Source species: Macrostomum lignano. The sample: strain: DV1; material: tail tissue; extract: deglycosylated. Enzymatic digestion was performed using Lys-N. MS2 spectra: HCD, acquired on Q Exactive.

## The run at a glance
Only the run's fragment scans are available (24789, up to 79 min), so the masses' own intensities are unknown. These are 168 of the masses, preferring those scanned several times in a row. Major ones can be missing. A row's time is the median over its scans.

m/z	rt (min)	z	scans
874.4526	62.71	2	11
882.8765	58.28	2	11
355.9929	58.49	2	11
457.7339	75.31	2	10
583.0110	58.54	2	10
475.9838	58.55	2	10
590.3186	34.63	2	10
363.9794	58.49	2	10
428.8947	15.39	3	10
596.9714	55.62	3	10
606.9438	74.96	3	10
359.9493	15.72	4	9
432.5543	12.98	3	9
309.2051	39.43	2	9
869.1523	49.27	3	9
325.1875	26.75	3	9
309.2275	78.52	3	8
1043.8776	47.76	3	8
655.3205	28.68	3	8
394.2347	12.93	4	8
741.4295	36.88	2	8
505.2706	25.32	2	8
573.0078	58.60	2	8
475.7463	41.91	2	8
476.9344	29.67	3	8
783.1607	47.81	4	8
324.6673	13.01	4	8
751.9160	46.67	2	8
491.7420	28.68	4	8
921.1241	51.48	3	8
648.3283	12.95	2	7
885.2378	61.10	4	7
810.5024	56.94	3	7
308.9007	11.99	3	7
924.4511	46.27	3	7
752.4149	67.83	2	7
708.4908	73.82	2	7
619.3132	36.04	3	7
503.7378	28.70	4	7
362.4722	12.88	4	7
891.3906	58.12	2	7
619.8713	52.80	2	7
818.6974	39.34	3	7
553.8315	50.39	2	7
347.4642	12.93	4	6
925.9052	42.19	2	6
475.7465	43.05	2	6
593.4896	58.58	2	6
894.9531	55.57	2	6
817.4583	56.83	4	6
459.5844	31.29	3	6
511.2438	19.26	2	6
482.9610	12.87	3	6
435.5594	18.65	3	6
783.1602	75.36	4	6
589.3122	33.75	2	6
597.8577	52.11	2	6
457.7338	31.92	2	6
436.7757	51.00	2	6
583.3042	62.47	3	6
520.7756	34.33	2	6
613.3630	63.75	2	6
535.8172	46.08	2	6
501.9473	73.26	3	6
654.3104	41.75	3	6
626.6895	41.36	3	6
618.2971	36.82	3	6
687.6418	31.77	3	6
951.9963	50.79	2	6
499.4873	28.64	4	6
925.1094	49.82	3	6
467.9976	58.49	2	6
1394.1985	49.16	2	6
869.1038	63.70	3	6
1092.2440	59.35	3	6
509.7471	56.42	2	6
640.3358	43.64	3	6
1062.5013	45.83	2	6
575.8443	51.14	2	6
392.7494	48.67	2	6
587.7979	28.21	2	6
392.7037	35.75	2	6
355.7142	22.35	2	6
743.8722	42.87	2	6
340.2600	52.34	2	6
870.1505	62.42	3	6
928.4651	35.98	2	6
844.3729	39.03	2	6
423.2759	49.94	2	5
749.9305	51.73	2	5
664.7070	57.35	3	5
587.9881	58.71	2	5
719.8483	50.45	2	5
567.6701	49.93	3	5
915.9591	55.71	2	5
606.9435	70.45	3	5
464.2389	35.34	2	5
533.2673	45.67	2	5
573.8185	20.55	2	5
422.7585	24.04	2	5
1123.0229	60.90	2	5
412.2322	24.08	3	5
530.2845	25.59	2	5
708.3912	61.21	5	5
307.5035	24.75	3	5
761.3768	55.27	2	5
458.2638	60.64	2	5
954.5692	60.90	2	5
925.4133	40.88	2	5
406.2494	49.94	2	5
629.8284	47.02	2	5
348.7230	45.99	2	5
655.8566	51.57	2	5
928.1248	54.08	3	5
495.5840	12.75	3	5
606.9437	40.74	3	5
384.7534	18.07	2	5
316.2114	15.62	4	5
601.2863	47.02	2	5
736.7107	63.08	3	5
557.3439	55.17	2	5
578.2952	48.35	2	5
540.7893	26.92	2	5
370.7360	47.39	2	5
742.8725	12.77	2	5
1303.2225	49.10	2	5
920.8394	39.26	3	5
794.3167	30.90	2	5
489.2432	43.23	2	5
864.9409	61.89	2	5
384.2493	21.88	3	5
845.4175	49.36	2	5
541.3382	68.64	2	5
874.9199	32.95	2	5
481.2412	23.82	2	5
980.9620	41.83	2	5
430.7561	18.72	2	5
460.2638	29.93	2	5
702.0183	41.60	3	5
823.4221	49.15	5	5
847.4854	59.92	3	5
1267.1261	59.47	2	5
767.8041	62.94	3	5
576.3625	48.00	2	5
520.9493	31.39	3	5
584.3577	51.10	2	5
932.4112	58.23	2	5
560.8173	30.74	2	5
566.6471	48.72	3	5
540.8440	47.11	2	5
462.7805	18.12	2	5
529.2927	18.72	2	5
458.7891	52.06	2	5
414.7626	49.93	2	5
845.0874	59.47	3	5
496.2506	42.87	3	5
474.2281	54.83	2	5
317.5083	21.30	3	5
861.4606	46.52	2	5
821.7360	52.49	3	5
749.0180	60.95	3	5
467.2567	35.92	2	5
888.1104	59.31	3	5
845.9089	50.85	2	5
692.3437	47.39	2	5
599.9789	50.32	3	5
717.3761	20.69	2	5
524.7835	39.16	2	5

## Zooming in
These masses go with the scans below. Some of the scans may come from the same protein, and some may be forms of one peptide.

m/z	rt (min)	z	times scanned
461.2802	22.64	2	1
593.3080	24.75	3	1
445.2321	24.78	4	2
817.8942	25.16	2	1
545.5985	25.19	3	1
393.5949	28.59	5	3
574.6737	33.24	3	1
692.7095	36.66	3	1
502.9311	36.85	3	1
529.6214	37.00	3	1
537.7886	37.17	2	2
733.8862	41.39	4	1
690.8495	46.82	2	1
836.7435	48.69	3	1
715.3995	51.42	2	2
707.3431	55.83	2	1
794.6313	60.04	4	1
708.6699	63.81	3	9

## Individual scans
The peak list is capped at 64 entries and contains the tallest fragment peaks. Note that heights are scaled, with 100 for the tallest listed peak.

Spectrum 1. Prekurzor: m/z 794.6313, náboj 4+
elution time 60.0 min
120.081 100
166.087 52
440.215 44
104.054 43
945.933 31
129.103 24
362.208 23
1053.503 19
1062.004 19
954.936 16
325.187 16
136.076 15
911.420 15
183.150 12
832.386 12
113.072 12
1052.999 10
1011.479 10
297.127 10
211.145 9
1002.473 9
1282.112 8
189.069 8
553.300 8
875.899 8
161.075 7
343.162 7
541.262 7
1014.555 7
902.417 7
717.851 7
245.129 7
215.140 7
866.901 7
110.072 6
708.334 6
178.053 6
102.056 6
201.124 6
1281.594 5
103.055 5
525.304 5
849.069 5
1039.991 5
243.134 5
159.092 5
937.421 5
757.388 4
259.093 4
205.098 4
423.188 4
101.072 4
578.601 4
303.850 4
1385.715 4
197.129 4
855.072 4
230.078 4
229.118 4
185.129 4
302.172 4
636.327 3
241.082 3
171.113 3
Peaks accounted for: imm M = 104.054; imm H = 110.072; imm F = 120.081; imm Y = 136.076; int. GM-CO = 161.075; y1 = 166.087; int. GM = 189.069; int. IT-H2O = 197.129; int. SI = 201.124; int. FG = 205.098; b2-NH3 = 211.145; int. IT = 215.140; int. DL = 229.118; int. ND = 230.078; y2 = 297.127; int. SIT = 302.172; int. PLN = 325.187; int. LND = 343.162; int. PLND = 440.215; int. PLNDL = 553.300; b19^3+ = 708.334; b11^2+ = 717.851; b14^2+ = 832.386; b15-H2O^2+ = 866.901; b15^2+ = 875.899; b16-H2O^2+ = 902.417; b16^2+ = 911.420; b17-H2O^2+ = 945.933; b17^2+ = 954.936; b18-H2O^2+ = 1002.473; b18^2+ = 1011.479; b19-H2O^2+ = 1052.999; y9 = 1053.503; b19^2+ = 1062.004; b23^2+ = 1281.594
Candidates, best first:
#1 KVLHMDRNNYYGGDSASITPLNDLFGMF (prob. 0.90)
Protein: Uncharacterized protein (BOX15_Mlig017167g1, A0A267FLR4)

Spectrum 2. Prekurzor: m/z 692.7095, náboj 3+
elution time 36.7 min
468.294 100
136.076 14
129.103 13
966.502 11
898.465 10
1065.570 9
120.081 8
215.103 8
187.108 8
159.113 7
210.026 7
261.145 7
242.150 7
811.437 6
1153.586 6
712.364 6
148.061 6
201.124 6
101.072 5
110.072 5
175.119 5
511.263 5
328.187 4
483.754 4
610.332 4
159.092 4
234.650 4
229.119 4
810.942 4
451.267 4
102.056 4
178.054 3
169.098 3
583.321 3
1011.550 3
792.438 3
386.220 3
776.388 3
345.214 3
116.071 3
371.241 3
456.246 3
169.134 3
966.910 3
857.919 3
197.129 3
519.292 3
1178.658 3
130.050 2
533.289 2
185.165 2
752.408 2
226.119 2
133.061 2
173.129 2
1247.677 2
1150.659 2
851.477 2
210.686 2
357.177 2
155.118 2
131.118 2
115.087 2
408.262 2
Peaks accounted for: imm Q = 101.072; imm E = 102.056; int. PV-CO = 169.134; int. IS-CO = 173.129; y1 = 175.119; a2 = 187.108; int. PV = 197.129; int. IS = 201.124; b2 = 215.103; int. QP = 226.119; int. DL = 229.119; y4^2+ = 234.650; int. LQ = 242.150; b3 = 328.187; int. DLQ = 357.177; y3 = 371.241; y4-NH3 = 451.267; b4 = 456.246; y4 = 468.294; b8^2+ = 483.754; int. PRQE = 511.263; b9^2+ = 533.289; y5 = 583.321; int. PRQEV = 610.332; y6 = 712.364; y14^2+ = 810.942; y7 = 811.437; y8 = 898.465; b8 = 966.502; y9 = 1011.550; b9 = 1065.570; a10 = 1150.659; b10 = 1178.658; b11-H2O = 1247.677
Candidates, best first:
#1 VDLQPRQEVISVEDPPVR (prob. 0.99)
Protein: Electron transfer flavoprotein subunit beta (BOX15_Mlig000536g2, A0A267F3C7)

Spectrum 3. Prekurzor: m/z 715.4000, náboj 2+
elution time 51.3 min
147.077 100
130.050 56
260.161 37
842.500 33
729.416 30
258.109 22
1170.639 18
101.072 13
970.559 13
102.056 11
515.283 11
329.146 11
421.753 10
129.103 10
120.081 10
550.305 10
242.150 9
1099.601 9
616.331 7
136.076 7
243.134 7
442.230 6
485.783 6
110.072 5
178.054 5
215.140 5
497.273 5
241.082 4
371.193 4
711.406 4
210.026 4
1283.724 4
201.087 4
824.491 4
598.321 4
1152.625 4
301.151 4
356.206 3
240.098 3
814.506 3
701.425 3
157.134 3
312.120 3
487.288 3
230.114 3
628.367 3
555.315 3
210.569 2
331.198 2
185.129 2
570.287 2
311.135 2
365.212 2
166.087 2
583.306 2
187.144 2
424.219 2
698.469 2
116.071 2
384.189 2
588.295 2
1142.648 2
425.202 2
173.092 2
Peaks accounted for: imm Q = 101.072; imm E = 102.056; y1-NH3 = 130.050; y1 = 147.077; int. AL-CO = 157.134; int. EA-CO = 173.092; int. AL = 185.129; int. TI-CO = 187.144; int. EA = 201.087; int. TI = 215.140; int. QE-CO = 230.114; int. QE-H2O = 240.098; y2-H2O = 242.150; y2-NH3 = 243.134; int. QE = 258.109; y2 = 260.161; b3 = 301.151; int. QEA-H2O = 311.135; int. QEA = 329.146; y3 = 331.198; b7-H2O^2+ = 356.206; b7^2+ = 365.212; int. IQE = 371.193; b4-H2O = 384.189; b8^2+ = 421.753; y4-H2O = 442.230; b9^2+ = 485.783; a5 = 487.288; b5-H2O = 497.273; b5 = 515.283; b10^2+ = 550.305; y5-H2O = 570.287; y5 = 588.295; b6-H2O = 598.321; b6 = 616.331; a7 = 701.425; b7-H2O = 711.406; b7 = 729.416; a8 = 814.506; b8-H2O = 824.491; b8 = 842.500; b9 = 970.559; b10 = 1099.601; a11 = 1142.648; b11-H2O = 1152.625; b11 = 1170.639; b12 = 1283.724
Candidates, best first:
#1 KGDTITLIQEALQ (prob. 0.99)
Protein: Small nuclear ribonucleoprotein E (BOX15_Mlig010011g2, A0A267EGW6)

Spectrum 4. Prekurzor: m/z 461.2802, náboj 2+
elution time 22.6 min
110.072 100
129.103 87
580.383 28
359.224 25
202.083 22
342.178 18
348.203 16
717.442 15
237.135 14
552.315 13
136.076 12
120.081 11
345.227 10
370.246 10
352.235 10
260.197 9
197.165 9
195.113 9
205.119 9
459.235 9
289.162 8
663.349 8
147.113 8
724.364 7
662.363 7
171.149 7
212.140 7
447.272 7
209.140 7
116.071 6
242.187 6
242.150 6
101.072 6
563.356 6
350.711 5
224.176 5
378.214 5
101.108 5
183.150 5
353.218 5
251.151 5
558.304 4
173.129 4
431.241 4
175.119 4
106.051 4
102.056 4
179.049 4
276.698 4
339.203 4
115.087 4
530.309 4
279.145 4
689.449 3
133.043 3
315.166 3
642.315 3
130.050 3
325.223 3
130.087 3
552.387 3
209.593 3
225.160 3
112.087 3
Peaks accounted for: imm Q = 101.072; a1 = 101.108; y1 = 106.051; imm H = 110.072; y2 = 205.119; int. HV-CO = 209.140; b2-H2O = 224.176; b2-NH3 = 225.160; int. HV = 237.135; int. LQ = 242.150; b2 = 242.187; int. IH = 251.151; int. LQP = 339.203; y3 = 342.178; int. PIH = 348.203; b6-NH3^2+ = 350.711; b3-H2O = 352.235; b3-NH3 = 353.218; b6^2+ = 359.224; b3 = 370.246; int. PIHV = 447.272; y5 = 552.315; a5 = 552.387; b5-NH3 = 563.356; b5 = 580.383; y6-H2O = 662.363; y6-NH3 = 663.349; a6 = 689.449; b6 = 717.442
Candidates, best first:
#1 KLQPIHVS (prob. 0.99)
Protein: Electron transfer flavoprotein subunit beta (BOX15_Mlig000536g2, A0A267F3C7)

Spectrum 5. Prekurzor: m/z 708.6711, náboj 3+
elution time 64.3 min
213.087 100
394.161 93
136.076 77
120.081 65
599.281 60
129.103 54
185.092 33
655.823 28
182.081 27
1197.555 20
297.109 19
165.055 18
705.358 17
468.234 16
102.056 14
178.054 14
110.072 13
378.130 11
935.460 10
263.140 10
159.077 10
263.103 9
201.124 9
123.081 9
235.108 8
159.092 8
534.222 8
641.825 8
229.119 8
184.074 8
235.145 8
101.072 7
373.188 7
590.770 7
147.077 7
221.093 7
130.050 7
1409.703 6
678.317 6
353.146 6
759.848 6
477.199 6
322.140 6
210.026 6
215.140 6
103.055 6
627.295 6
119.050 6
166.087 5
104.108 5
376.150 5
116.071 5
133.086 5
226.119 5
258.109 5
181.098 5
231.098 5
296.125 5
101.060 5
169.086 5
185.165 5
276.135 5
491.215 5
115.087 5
Peaks accounted for: -
Candidates, best first: unknown

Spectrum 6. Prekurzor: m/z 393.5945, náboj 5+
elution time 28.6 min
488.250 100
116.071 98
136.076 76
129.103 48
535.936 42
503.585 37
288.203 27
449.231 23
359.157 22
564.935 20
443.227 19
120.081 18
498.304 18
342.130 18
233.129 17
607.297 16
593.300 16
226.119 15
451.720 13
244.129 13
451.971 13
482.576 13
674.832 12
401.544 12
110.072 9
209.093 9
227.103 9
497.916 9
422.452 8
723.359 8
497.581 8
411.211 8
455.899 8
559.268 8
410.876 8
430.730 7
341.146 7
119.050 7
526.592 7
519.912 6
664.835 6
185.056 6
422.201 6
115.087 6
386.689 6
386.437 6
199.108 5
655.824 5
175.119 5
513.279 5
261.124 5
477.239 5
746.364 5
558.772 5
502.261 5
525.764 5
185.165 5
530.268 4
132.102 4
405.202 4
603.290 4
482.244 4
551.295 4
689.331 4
Peaks accounted for: -
Candidates, best first: no confident match

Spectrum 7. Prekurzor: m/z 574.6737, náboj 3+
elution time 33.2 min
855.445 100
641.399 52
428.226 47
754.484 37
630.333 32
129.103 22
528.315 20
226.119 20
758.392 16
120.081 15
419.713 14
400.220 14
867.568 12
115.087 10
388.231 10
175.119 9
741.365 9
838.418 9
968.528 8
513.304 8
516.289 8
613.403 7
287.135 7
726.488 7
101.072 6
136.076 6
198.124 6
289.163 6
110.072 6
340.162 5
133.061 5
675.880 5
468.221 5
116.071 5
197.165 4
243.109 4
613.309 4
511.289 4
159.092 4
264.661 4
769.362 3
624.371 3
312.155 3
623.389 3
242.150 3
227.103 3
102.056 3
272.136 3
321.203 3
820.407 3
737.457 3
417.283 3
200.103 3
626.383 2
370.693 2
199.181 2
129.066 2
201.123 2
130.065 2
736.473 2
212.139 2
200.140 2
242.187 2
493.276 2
Peaks accounted for: imm Q = 101.072; y1 = 175.119; int. PQ-CO = 198.124; int. AQ = 200.103; int. LS = 201.123; int. PQ = 226.119; int. QI = 242.150; b2 = 242.187; int. QN = 243.109; b5^2+ = 264.661; y2-NH3 = 272.136; int. SAQ = 287.135; y2 = 289.163; b6^2+ = 321.203; int. PQN = 340.162; y3 = 388.231; int. LSAQ = 400.220; y7-NH3^2+ = 419.713; y7^2+ = 428.226; int. PQNQ = 468.221; b5-NH3 = 511.289; y4 = 516.289; b5 = 528.315; y5-NH3 = 613.309; a6 = 613.403; b6-H2O = 623.389; b6-NH3 = 624.371; y5 = 630.333; b6 = 641.399; a7 = 726.488; b7-H2O = 736.473; b7-NH3 = 737.457; y6-NH3 = 741.365; b7 = 754.484; y6 = 758.392; y7-NH3 = 838.418; y7 = 855.445; b8 = 867.568; y8 = 968.528
Candidates, best first:
#1 KLSAQIIIPQNQVNR (prob. 0.99)
Protein: Uncharacterized protein (BOX15_Mlig017167g1, A0A267FLR4)

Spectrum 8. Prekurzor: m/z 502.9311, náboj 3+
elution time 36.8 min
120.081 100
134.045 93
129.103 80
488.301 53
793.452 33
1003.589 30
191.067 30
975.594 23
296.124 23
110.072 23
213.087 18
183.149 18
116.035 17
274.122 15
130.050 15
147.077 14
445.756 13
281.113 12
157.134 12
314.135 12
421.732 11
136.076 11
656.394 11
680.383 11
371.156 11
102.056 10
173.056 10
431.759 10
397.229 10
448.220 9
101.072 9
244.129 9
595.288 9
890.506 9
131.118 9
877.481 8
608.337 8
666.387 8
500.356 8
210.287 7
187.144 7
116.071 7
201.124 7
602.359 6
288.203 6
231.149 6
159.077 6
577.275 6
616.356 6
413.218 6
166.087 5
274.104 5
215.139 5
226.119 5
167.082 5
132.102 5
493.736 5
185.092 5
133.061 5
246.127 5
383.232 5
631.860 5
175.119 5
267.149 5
Peaks accounted for: imm H = 110.072; y1-H2O = 116.035; y1 = 134.045; y2-H2O = 173.056; y2 = 191.067; a2 = 246.127; y3-H2O = 274.104; b2 = 274.122; int. PDT-H2O = 296.124; int. PDT = 314.135; int. PDTG = 371.156; b6^2+ = 397.229; b7^2+ = 445.756; b10^2+ = 608.337; b5 = 656.394; b6 = 793.452; b7 = 890.506; a8 = 975.594; b8 = 1003.589
Candidates, best first:
#1 IC[Carbamidomethyl]ILRHPIPDTGD (prob. 0.99)
Protein: Uncharacterized protein (BOX15_Mlig017167g1, A0A267FLR4)

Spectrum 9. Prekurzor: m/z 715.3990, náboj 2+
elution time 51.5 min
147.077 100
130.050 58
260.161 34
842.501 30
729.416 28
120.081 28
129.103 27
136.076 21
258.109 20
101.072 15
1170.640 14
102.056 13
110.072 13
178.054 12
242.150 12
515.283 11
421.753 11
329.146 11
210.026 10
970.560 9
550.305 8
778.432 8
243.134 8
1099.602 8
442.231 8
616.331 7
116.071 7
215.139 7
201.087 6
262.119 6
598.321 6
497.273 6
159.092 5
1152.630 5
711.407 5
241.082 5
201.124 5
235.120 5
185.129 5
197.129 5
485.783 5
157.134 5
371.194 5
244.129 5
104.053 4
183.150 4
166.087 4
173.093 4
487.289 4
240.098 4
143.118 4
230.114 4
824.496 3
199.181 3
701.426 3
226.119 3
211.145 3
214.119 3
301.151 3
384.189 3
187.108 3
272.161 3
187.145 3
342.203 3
The same precursor as scan 3 and at about the same time. Recurring here: that scan's b8^2+, b9, b9^2+, b10, b10^2+, b11, y1 and y2.
Peaks accounted for: imm Q = 101.072; imm E = 102.056; y1-NH3 = 130.050; y1 = 147.077; int. AL-CO = 157.134; int. EA-CO = 173.093; int. AL = 185.129; int. TI-CO = 187.145; int. TI-H2O = 197.129; int. EA = 201.087; int. TI = 215.139; int. QE-CO = 230.114; int. QE-H2O = 240.098; y2-H2O = 242.150; y2-NH3 = 243.134; int. QE = 258.109; y2 = 260.161; b3 = 301.151; int. QEA = 329.146; int. IQE = 371.194; b4-H2O = 384.189; b8^2+ = 421.753; y4-H2O = 442.231; b9^2+ = 485.783; a5 = 487.289; b5-H2O = 497.273; b5 = 515.283; b10^2+ = 550.305; b6-H2O = 598.321; b6 = 616.331; b7-H2O = 711.407; b7 = 729.416; b8-H2O = 824.496; b8 = 842.501; b9 = 970.560; b10 = 1099.602; b11-H2O = 1152.630; b11 = 1170.640
Candidates, best first:
#1 KGDTITLIQEALQ (prob. 0.99)
Protein: Small nuclear ribonucleoprotein E (BOX15_Mlig010011g2, A0A267EGW6)

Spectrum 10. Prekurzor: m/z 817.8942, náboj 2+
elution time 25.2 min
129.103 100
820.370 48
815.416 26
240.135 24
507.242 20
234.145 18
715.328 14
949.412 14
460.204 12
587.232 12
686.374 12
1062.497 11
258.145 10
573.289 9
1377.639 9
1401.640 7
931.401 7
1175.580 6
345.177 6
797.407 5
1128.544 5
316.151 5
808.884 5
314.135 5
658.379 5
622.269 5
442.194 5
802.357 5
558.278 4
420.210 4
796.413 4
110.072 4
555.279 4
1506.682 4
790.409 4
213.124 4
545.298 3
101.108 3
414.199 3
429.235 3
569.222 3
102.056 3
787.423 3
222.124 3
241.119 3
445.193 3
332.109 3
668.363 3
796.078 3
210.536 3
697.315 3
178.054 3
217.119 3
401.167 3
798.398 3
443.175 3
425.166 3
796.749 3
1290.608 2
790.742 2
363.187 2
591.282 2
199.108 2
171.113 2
Peaks accounted for: a1 = 101.108; imm E = 102.056; int. PT-CO = 171.113; int. PT = 199.108; y2-NH3 = 217.119; y2 = 234.145; b2-H2O = 240.135; b2-NH3 = 241.119; b2 = 258.145; int. PTD = 314.135; int. SDL = 316.151; int. ESD = 332.109; b3 = 345.177; y3 = 363.187; int. PTDS = 401.167; y4 = 420.210; int. SDLL = 429.235; b4-H2O = 442.194; b4-NH3 = 443.175; int. ESDL = 445.193; b4 = 460.204; y5 = 507.242; a5 = 545.298; b5-H2O = 555.279; b5 = 573.289; int. PTDSGE = 587.232; y6 = 622.269; a6 = 658.379; b6-H2O = 668.363; b6 = 686.374; a7 = 787.423; b7-H2O = 797.407; y8-H2O = 802.357; parent-H2O^2+ = 808.884; b7 = 815.416; y8 = 820.370; y9-H2O = 931.401; y9 = 949.412; y10 = 1062.497; b10 = 1128.544; y11 = 1175.580; y12 = 1290.608; y13 = 1377.639; b13 = 1401.640; y14 = 1506.682
Candidates, best first:
#1 KESDLLEPTDSGEKS (prob. 0.99)
Protein: Uncharacterized protein (BOX15_Mlig017167g1, A0A267FLR4)

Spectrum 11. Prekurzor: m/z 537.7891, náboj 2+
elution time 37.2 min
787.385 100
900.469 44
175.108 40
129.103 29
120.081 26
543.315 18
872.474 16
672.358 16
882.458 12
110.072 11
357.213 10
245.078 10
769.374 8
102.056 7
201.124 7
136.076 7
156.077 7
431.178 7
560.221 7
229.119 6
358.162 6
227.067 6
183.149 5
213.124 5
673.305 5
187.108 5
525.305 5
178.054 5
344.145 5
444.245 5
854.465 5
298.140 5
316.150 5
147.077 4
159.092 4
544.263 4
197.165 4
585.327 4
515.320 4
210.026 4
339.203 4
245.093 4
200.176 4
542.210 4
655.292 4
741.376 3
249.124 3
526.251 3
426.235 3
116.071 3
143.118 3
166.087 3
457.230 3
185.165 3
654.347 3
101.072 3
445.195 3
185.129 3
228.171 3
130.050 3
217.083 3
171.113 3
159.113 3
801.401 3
Peaks accounted for: imm E = 102.056; int. SV-CO = 159.113; y2 = 175.108; int. SV = 187.108; a2 = 200.176; int. VE-CO = 201.124; int. ES = 217.083; int. ED-H2O = 227.067; b2 = 228.171; int. VE = 229.119; int. ED = 245.078; int. VES-H2O = 298.140; int. VES = 316.150; b3-H2O = 339.203; int. VED = 344.145; b3 = 357.213; int. EDL = 358.162; b4-H2O = 426.235; int. SVED = 431.178; b4 = 444.245; int. ESVE = 445.195; int. VEDL = 457.230; a5 = 515.320; b5-H2O = 525.305; b5 = 543.315; b6-H2O = 654.347; b6 = 672.358; b7-H2O = 769.374; b7 = 787.385; a8 = 872.474; b8-H2O = 882.458; b8 = 900.469
Candidates, best first:
#1 KVESVEDLVG (prob. 0.99)
Protein: Electron transfer flavoprotein subunit beta (BOX15_Mlig000536g2, A0A267F3C7)

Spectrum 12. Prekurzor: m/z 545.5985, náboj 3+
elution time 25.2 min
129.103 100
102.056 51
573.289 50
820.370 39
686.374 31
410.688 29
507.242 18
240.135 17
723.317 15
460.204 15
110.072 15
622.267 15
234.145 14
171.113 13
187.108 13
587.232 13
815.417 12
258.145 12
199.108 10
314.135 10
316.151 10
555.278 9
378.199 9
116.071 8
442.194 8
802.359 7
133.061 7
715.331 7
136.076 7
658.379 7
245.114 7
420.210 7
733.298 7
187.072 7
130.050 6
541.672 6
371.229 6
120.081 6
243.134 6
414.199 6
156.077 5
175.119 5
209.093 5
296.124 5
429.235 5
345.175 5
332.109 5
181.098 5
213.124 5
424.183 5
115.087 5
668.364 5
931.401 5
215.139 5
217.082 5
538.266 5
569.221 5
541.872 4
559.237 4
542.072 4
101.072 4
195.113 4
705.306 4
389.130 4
Same neutral mass as scan 10, in a different charge state and at about the same time. Recurring here: scan 10's b5, b6, b7, y2, y4, y5, y6 and y8.
Peaks accounted for: imm E = 102.056; int. PT-CO = 171.113; int. PT-H2O = 181.098; int. GE = 187.072; int. PT = 199.108; int. LE-CO = 215.139; int. ES = 217.082; y2 = 234.145; b2-H2O = 240.135; int. LE = 243.134; b2 = 258.145; int. PTD-H2O = 296.124; int. PTD = 314.135; int. SDL = 316.151; int. ESD = 332.109; b3 = 345.175; int. DSGE = 389.130; y8^2+ = 410.688; y4 = 420.210; int. SDLL = 429.235; b4-H2O = 442.194; b4 = 460.204; y5 = 507.242; b5-H2O = 555.278; b5 = 573.289; int. PTDSGE = 587.232; y6 = 622.267; a6 = 658.379; b6-H2O = 668.364; b6 = 686.374; y7-H2O = 705.306; y7 = 723.317; y8-H2O = 802.359; b7 = 815.417; y8 = 820.370; y9-H2O = 931.401
Candidates, best first:
#1 KESDLLEPTDSGEKS (prob. 0.99)
Protein: Uncharacterized protein (BOX15_Mlig017167g1, A0A267FLR4)

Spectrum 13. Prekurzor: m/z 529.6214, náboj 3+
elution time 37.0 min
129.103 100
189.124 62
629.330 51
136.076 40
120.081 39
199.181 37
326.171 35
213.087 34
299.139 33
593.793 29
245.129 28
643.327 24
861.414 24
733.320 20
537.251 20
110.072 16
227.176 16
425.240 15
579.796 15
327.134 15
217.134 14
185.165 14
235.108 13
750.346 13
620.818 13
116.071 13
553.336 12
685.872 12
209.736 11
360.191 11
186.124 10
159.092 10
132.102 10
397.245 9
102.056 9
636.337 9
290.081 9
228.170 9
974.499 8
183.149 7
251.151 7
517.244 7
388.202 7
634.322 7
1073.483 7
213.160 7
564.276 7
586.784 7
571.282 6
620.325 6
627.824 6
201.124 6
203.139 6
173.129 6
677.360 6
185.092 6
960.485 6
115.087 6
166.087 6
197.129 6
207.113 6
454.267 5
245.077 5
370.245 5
Peaks accounted for: imm E = 102.056; y2 = 189.124; b2 = 228.170; int. PDL = 326.171; b3 = 388.202; int. PDLV = 425.240; int. KPDL = 454.267; b4 = 517.244; b9^2+ = 537.251; b10^2+ = 593.793; b11-H2O^2+ = 634.322; b11^2+ = 643.327; b6 = 733.320; b7 = 861.414
Candidates, best first:
#1 KVC[Carbamidomethyl]ESEKPDLVILG (prob. 0.99)
Protein: Electron transfer flavoprotein subunit beta (BOX15_Mlig000536g2, A0A267F3C7)

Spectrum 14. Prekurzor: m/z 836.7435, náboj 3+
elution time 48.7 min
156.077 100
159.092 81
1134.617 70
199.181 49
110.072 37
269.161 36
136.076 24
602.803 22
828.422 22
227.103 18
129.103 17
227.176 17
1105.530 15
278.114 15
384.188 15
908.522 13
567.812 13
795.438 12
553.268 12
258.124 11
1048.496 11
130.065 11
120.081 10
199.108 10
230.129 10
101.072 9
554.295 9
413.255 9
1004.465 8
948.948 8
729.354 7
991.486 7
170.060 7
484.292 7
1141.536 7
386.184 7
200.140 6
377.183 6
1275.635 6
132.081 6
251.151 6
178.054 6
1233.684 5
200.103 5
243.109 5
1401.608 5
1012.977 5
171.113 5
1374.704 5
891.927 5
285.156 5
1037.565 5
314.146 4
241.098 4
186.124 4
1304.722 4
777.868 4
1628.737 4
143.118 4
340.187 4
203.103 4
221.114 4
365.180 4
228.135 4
Peaks accounted for: imm Q = 101.072; imm H = 110.072; int. GI-CO = 143.118; y1 = 156.077; imm W = 159.092; int. GI = 171.113; a2 = 199.181; int. AQ = 200.103; int. NI-CO = 200.140; b2 = 227.176; int. NI = 228.135; int. WA-CO = 230.129; int. QN = 243.109; y2-H2O = 251.151; int. WA = 258.124; y2 = 269.161; int. AQN = 314.146; y3 = 384.188; int. WAQ = 386.184; b3 = 413.255; b4 = 484.292; y5 = 554.295; y13^2+ = 777.868; y15^2+ = 891.927; y16^2+ = 948.948; y17-NH3^2+ = 1004.465; y17^2+ = 1012.977; y18^2+ = 1048.496; y19^2+ = 1141.536
Candidates, best first:
#1 LIWAQNIDENNRATWEGIDIH (prob. 0.90)
Protein: Uncharacterized protein (BOX15_Mlig017167g1, A0A267FLR4)

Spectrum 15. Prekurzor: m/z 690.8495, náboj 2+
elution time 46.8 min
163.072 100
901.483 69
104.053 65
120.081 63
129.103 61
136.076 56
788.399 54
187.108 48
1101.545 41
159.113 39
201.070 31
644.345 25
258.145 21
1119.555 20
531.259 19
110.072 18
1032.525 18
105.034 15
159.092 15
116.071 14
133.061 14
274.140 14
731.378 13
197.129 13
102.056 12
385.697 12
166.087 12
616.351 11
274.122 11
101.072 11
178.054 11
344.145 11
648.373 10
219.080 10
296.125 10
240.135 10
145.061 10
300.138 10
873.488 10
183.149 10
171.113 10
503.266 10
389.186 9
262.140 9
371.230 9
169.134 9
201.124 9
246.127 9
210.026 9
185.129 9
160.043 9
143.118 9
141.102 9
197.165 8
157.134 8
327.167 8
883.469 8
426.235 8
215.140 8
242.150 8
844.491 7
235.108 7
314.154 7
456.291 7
Peaks accounted for: imm E = 102.056; imm M = 104.053; int. GL-CO = 143.118; y2-H2O = 145.061; int. SV-CO = 159.113; y2 = 163.072; int. GL = 171.113; int. SV = 187.108; int. MS-H2O = 201.070; int. LS = 201.124; int. MS = 219.080; b2-H2O = 240.135; int. C[Carbamidomethyl]I-CO = 246.127; b2 = 258.145; y3 = 262.140; int. C[Carbamidomethyl]I = 274.122; int. SVS = 274.140; int. ILSG = 371.230; b7-H2O^2+ = 385.697; int. SGLM = 389.186; a4 = 503.266; b4 = 531.259; a5 = 616.351; b5 = 644.345; b6 = 731.378; b7 = 788.399; a8 = 873.488; b8-H2O = 883.469; b8 = 901.483; b9 = 1032.525; b10-H2O = 1101.545; b10 = 1119.555
Candidates, best first:
#1 KEC[Carbamidomethyl]ILSGLMSVSG (prob. 0.99)
Protein: Uncharacterized protein (BOX15_Mlig017167g1, A0A267FLR4)

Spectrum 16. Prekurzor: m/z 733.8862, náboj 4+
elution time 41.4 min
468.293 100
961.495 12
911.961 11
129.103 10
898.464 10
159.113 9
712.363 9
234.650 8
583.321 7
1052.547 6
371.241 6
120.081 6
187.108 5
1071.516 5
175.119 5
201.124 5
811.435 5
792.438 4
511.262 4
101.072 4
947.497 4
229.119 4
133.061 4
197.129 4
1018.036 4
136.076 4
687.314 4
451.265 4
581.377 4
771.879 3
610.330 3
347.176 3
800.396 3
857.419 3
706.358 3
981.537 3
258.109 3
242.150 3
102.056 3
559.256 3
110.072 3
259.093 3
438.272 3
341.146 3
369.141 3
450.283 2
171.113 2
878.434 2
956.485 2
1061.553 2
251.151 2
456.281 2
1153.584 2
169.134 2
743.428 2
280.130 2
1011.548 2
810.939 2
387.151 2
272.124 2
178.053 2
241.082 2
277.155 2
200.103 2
Compared with scan 2, the neutral mass is about 856.41 Da heavier. Recurring here: scan 2's y4, y4^2+, y5, y6, y7, y8, y9 and y14^2+. Shifted by that mass, divided by the ion's charge: that scan's b2 to 1071.516 (b10 here), b8^2+ to 911.961 (b16^2+ here), b9^2+ to 961.495 (b17^2+ here).
Peaks accounted for: imm Q = 101.072; imm E = 102.056; int. SV-CO = 159.113; int. PV-CO = 169.134; int. LG = 171.113; y1 = 175.119; int. SV = 187.108; int. PV = 197.129; int. IS = 201.124; int. DL = 229.119; y4^2+ = 234.650; int. QL = 242.150; int. QE = 258.109; int. GVD = 272.124; b5^2+ = 280.130; int. PDQ = 341.146; b3 = 347.176; y3 = 371.241; y4-H2O = 450.283; y4-NH3 = 451.265; y4 = 468.293; int. PRQE = 511.262; b5 = 559.256; y5 = 583.321; int. PRQEV = 610.330; b6 = 687.314; y6 = 712.363; b7 = 800.396; y14^2+ = 810.939; y7 = 811.435; b8 = 857.419; y8 = 898.464; b16^2+ = 911.961; b9 = 956.485; b17^2+ = 961.495; y9 = 1011.548; b18^2+ = 1018.036; b19-H2O^2+ = 1052.547; b19^2+ = 1061.553; b10 = 1071.516
Candidates, best first:
#1 KMSPDQLGVDLQPRQEVISVEDPPVR (prob. 0.99)
Protein: Electron transfer flavoprotein subunit beta (BOX15_Mlig000536g2, A0A267F3C7)

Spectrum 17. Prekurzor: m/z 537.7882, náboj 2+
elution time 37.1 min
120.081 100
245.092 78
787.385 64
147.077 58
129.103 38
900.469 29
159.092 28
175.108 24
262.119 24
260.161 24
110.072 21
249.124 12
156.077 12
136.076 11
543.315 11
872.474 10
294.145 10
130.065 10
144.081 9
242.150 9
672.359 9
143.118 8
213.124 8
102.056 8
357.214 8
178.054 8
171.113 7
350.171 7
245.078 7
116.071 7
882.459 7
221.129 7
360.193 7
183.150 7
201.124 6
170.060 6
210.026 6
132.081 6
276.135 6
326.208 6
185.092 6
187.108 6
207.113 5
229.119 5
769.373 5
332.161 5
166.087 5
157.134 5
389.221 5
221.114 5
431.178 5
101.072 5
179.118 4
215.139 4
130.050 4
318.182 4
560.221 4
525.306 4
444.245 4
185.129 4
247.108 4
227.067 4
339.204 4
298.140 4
The same precursor as scan 11 and at about the same time. Shared peaks include scan 11's b3, b4, b5, b6, b7, b8 and y2.
Peaks accounted for: imm E = 102.056; y2 = 175.108; b3-H2O = 339.204; b3 = 357.214; int. SVED = 431.178; b4 = 444.245; b5-H2O = 525.306; b5 = 543.315; b6 = 672.359; b7-H2O = 769.373; b7 = 787.385; a8 = 872.474; b8-H2O = 882.459; b8 = 900.469
Candidates, best first:
#1 KVESVEDLVG (prob. 0.99)
Protein: Electron transfer flavoprotein subunit beta (BOX15_Mlig000536g2, A0A267F3C7)

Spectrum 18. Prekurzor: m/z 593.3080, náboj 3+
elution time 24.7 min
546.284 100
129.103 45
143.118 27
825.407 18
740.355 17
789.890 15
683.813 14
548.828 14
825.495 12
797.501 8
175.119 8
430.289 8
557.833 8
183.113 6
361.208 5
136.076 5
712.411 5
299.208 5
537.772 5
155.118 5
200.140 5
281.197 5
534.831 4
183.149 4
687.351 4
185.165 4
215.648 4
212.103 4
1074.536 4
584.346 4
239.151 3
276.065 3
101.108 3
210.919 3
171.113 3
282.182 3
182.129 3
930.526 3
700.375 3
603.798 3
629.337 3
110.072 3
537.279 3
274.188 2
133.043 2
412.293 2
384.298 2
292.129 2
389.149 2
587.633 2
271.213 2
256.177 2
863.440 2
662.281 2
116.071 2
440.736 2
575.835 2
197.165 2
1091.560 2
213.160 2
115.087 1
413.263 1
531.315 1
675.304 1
Peaks accounted for: a1 = 101.108; imm C(cam) = 133.043; imm Y = 136.076; int. AV-CO = 143.118; int. AV = 171.113; y1 = 175.119; b2-H2O = 182.129; b2-NH3 = 183.113; int. VI-CO = 185.165; b2 = 200.140; int. PN = 212.103; int. VI = 213.160; y3^2+ = 215.648; y2-H2O = 256.177; a3 = 271.213; y2 = 274.188; int. C[Carbamidomethyl]D = 276.065; b3-H2O = 281.197; b3-NH3 = 282.182; b3 = 299.208; a4 = 384.298; int. IC[Carbamidomethyl]D = 389.149; b4 = 412.293; y3-NH3 = 413.263; y3 = 430.289; y7^2+ = 440.736; y9-H2O^2+ = 537.279; y9-NH3^2+ = 537.772; y9^2+ = 546.284; parent-NH3^3+ = 587.633; y10^2+ = 603.798; y5-NH3 = 629.337; int. PNYATD = 662.281; y11-NH3^2+ = 675.304; y11^2+ = 683.813; b6 = 687.351; y6-NH3 = 700.375; y12^2+ = 740.355; y13^2+ = 789.890; y14^2+ = 825.407; y7-NH3 = 863.440; y9-NH3 = 1074.536; y9 = 1091.560
Candidates, best first:
#1 KAVIC[Carbamidomethyl]DPNYATDRVR (prob. 0.99)
Protein: Uncharacterized protein (BOX15_Mlig017167g1, A0A267FLR4)

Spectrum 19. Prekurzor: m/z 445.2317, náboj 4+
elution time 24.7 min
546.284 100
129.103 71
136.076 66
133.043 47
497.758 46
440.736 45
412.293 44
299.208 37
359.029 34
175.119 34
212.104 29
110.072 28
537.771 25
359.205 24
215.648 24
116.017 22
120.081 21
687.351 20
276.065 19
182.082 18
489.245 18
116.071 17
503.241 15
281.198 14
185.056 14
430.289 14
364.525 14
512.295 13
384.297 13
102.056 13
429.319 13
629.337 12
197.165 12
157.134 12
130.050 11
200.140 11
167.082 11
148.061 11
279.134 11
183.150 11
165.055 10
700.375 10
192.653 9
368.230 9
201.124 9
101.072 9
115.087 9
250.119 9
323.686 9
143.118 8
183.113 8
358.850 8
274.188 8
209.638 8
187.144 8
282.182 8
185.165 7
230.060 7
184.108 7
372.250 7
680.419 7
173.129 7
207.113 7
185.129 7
The same neutral mass as scan 18, in a different charge state and at about the same time. Recurring here: scan 18's b4, b6, y1, y2, y3, y3^2+, y7^2+ and y9^2+.
Peaks accounted for: imm C(cam) = 133.043; imm Y = 136.076; y1 = 175.119; b2-NH3 = 183.113; int. PN-CO = 184.108; b2 = 200.140; int. PN = 212.104; y3^2+ = 215.648; y2 = 274.188; int. C[Carbamidomethyl]D = 276.065; b3-H2O = 281.198; b3-NH3 = 282.182; b3 = 299.208; y5^2+ = 323.686; y6^2+ = 359.205; y9^3+ = 364.525; a4 = 384.297; b4 = 412.293; y3 = 430.289; y7^2+ = 440.736; y8-NH3^2+ = 489.245; y8^2+ = 497.758; y9-NH3^2+ = 537.771; y9^2+ = 546.284; y5-NH3 = 629.337; b6 = 687.351; y6-NH3 = 700.375
Candidates, best first:
#1 KAVIC[Carbamidomethyl]DPNYATDRVR (prob. 0.99)
Protein: Uncharacterized protein (BOX15_Mlig017167g1, A0A267FLR4)

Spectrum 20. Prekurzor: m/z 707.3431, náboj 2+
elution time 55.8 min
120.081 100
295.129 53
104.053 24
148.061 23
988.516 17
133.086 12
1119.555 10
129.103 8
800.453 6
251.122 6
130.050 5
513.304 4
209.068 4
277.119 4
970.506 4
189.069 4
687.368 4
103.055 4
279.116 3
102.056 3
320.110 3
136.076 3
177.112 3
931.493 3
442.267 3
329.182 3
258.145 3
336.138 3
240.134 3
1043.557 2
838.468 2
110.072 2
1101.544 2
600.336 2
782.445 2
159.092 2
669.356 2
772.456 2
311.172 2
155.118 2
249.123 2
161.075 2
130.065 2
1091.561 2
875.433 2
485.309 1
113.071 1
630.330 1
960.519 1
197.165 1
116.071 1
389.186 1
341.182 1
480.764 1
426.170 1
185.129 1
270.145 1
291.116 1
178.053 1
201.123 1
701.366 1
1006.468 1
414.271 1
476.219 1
Peaks accounted for: imm E = 102.056; imm M = 104.053; imm F = 120.081; y1-H2O = 130.050; y1 = 148.061; int. MG-CO = 161.075; int. AL = 185.129; int. MG = 189.069; int. SL = 201.123; b2-H2O = 240.134; int. MF-CO = 251.122; b2 = 258.145; y2-H2O = 277.119; int. MF = 279.116; y2 = 295.129; b3-H2O = 311.172; int. MGM = 320.110; b3 = 329.182; int. GMF = 336.138; int. SLMG = 389.186; a4 = 414.271; y3 = 426.170; b4 = 442.267; a5 = 485.309; b5 = 513.304; b6 = 600.336; b7-H2O = 669.356; b7 = 687.368; a8 = 772.456; b8-H2O = 782.445; b8 = 800.453; b9 = 931.493; a10 = 960.519; b10-H2O = 970.506; b10 = 988.516; a11 = 1091.561; b11-H2O = 1101.544; b11 = 1119.555
Candidates, best first:
#1 KEALASSLMGMFE (prob. 0.99)
Protein: Uncharacterized protein (BOX15_Mlig017167g1, A0A267FLR4)

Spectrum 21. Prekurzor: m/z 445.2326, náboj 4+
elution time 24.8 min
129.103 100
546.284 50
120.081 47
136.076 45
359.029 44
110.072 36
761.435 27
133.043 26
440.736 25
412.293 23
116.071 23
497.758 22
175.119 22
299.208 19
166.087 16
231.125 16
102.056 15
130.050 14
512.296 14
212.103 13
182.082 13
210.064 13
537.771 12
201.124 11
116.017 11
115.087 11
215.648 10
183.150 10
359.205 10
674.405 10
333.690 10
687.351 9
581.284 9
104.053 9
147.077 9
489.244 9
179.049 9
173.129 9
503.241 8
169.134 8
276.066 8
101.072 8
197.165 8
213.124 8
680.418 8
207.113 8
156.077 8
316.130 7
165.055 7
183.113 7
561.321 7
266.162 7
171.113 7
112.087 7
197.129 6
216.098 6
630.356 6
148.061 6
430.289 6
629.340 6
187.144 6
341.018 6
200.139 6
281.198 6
The same neutral mass as scan 18, in a different charge state and at about the same time. Recurring here: that scan's b3, b4, b6, y1, y3, y3^2+, y7^2+ and y9^2+.
Peaks accounted for: imm R-NH3 = 112.087; imm C(cam) = 133.043; imm Y = 136.076; y1 = 175.119; b2-NH3 = 183.113; b2 = 200.139; y3^2+ = 215.648; b3-H2O = 281.198; b3 = 299.208; y6^2+ = 359.205; b4 = 412.293; y3 = 430.289; y7^2+ = 440.736; y8-NH3^2+ = 489.244; y8^2+ = 497.758; y9-NH3^2+ = 537.771; y9^2+ = 546.284; y5-NH3 = 629.340; b6 = 687.351
Candidates, best first:
#1 KAVIC[Carbamidomethyl]DPNYATDRVR (prob. 0.99)
Protein: Uncharacterized protein (BOX15_Mlig017167g1, A0A267FLR4)

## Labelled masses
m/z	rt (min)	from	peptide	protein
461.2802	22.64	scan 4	KLQPIHVS	Electron transfer flavoprotein subunit beta (A0A267F3C7)
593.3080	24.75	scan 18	KAVIC[Carbamidomethyl]DPNYATDRVR	Uncharacterized protein (A0A267FLR4)
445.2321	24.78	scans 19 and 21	KAVIC[Carbamidomethyl]DPNYATDRVR	Uncharacterized protein (A0A267FLR4)
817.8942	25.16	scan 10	KESDLLEPTDSGEKS	Uncharacterized protein (A0A267FLR4)
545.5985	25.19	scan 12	KESDLLEPTDSGEKS	Uncharacterized protein (A0A267FLR4)
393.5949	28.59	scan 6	unknown	-
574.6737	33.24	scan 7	KLSAQIIIPQNQVNR	Uncharacterized protein (A0A267FLR4)
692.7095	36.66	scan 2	VDLQPRQEVISVEDPPVR	Electron transfer flavoprotein subunit beta (A0A267F3C7)
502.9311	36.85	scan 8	IC[Carbamidomethyl]ILRHPIPDTGD	Uncharacterized protein (A0A267FLR4)
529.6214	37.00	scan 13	KVC[Carbamidomethyl]ESEKPDLVILG	Electron transfer flavoprotein subunit beta (A0A267F3C7)
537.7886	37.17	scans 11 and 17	KVESVEDLVG	Electron transfer flavoprotein subunit beta (A0A267F3C7)
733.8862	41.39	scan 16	KMSPDQLGVDLQPRQEVISVEDPPVR	Electron transfer flavoprotein subunit beta (A0A267F3C7)
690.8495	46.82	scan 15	KEC[Carbamidomethyl]ILSGLMSVSG	Uncharacterized protein (A0A267FLR4)
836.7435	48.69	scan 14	LIWAQNIDENNRATWEGIDIH	Uncharacterized protein (A0A267FLR4)
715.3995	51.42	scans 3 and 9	KGDTITLIQEALQ	Small nuclear ribonucleoprotein E (A0A267EGW6)
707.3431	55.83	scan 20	KEALASSLMGMFE	Uncharacterized protein (A0A267FLR4)
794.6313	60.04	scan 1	KVLHMDRNNYYGGDSASITPLNDLFGMF	Uncharacterized protein (A0A267FLR4)
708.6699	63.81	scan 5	unknown	-

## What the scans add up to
- Scans 1, 7, 8, 10, 12, 14, 15, 18, 19, 20 and 21: 8 peptides of Uncharacterized protein (BOX15_Mlig017167g1, A0A267FLR4). These scans cover residues 15-27, 29-56, 123-135, 143-163, 278-292, 301-328 and 382-396 of its 444 residues.
- Scans 2, 4, 11, 13, 16 and 17: 5 peptides of Electron transfer flavoprotein subunit beta (BOX15_Mlig000536g2, A0A267F3C7). These scans cover residues 111-118, 123-136, 223-248 and 253-262 of its 271 residues.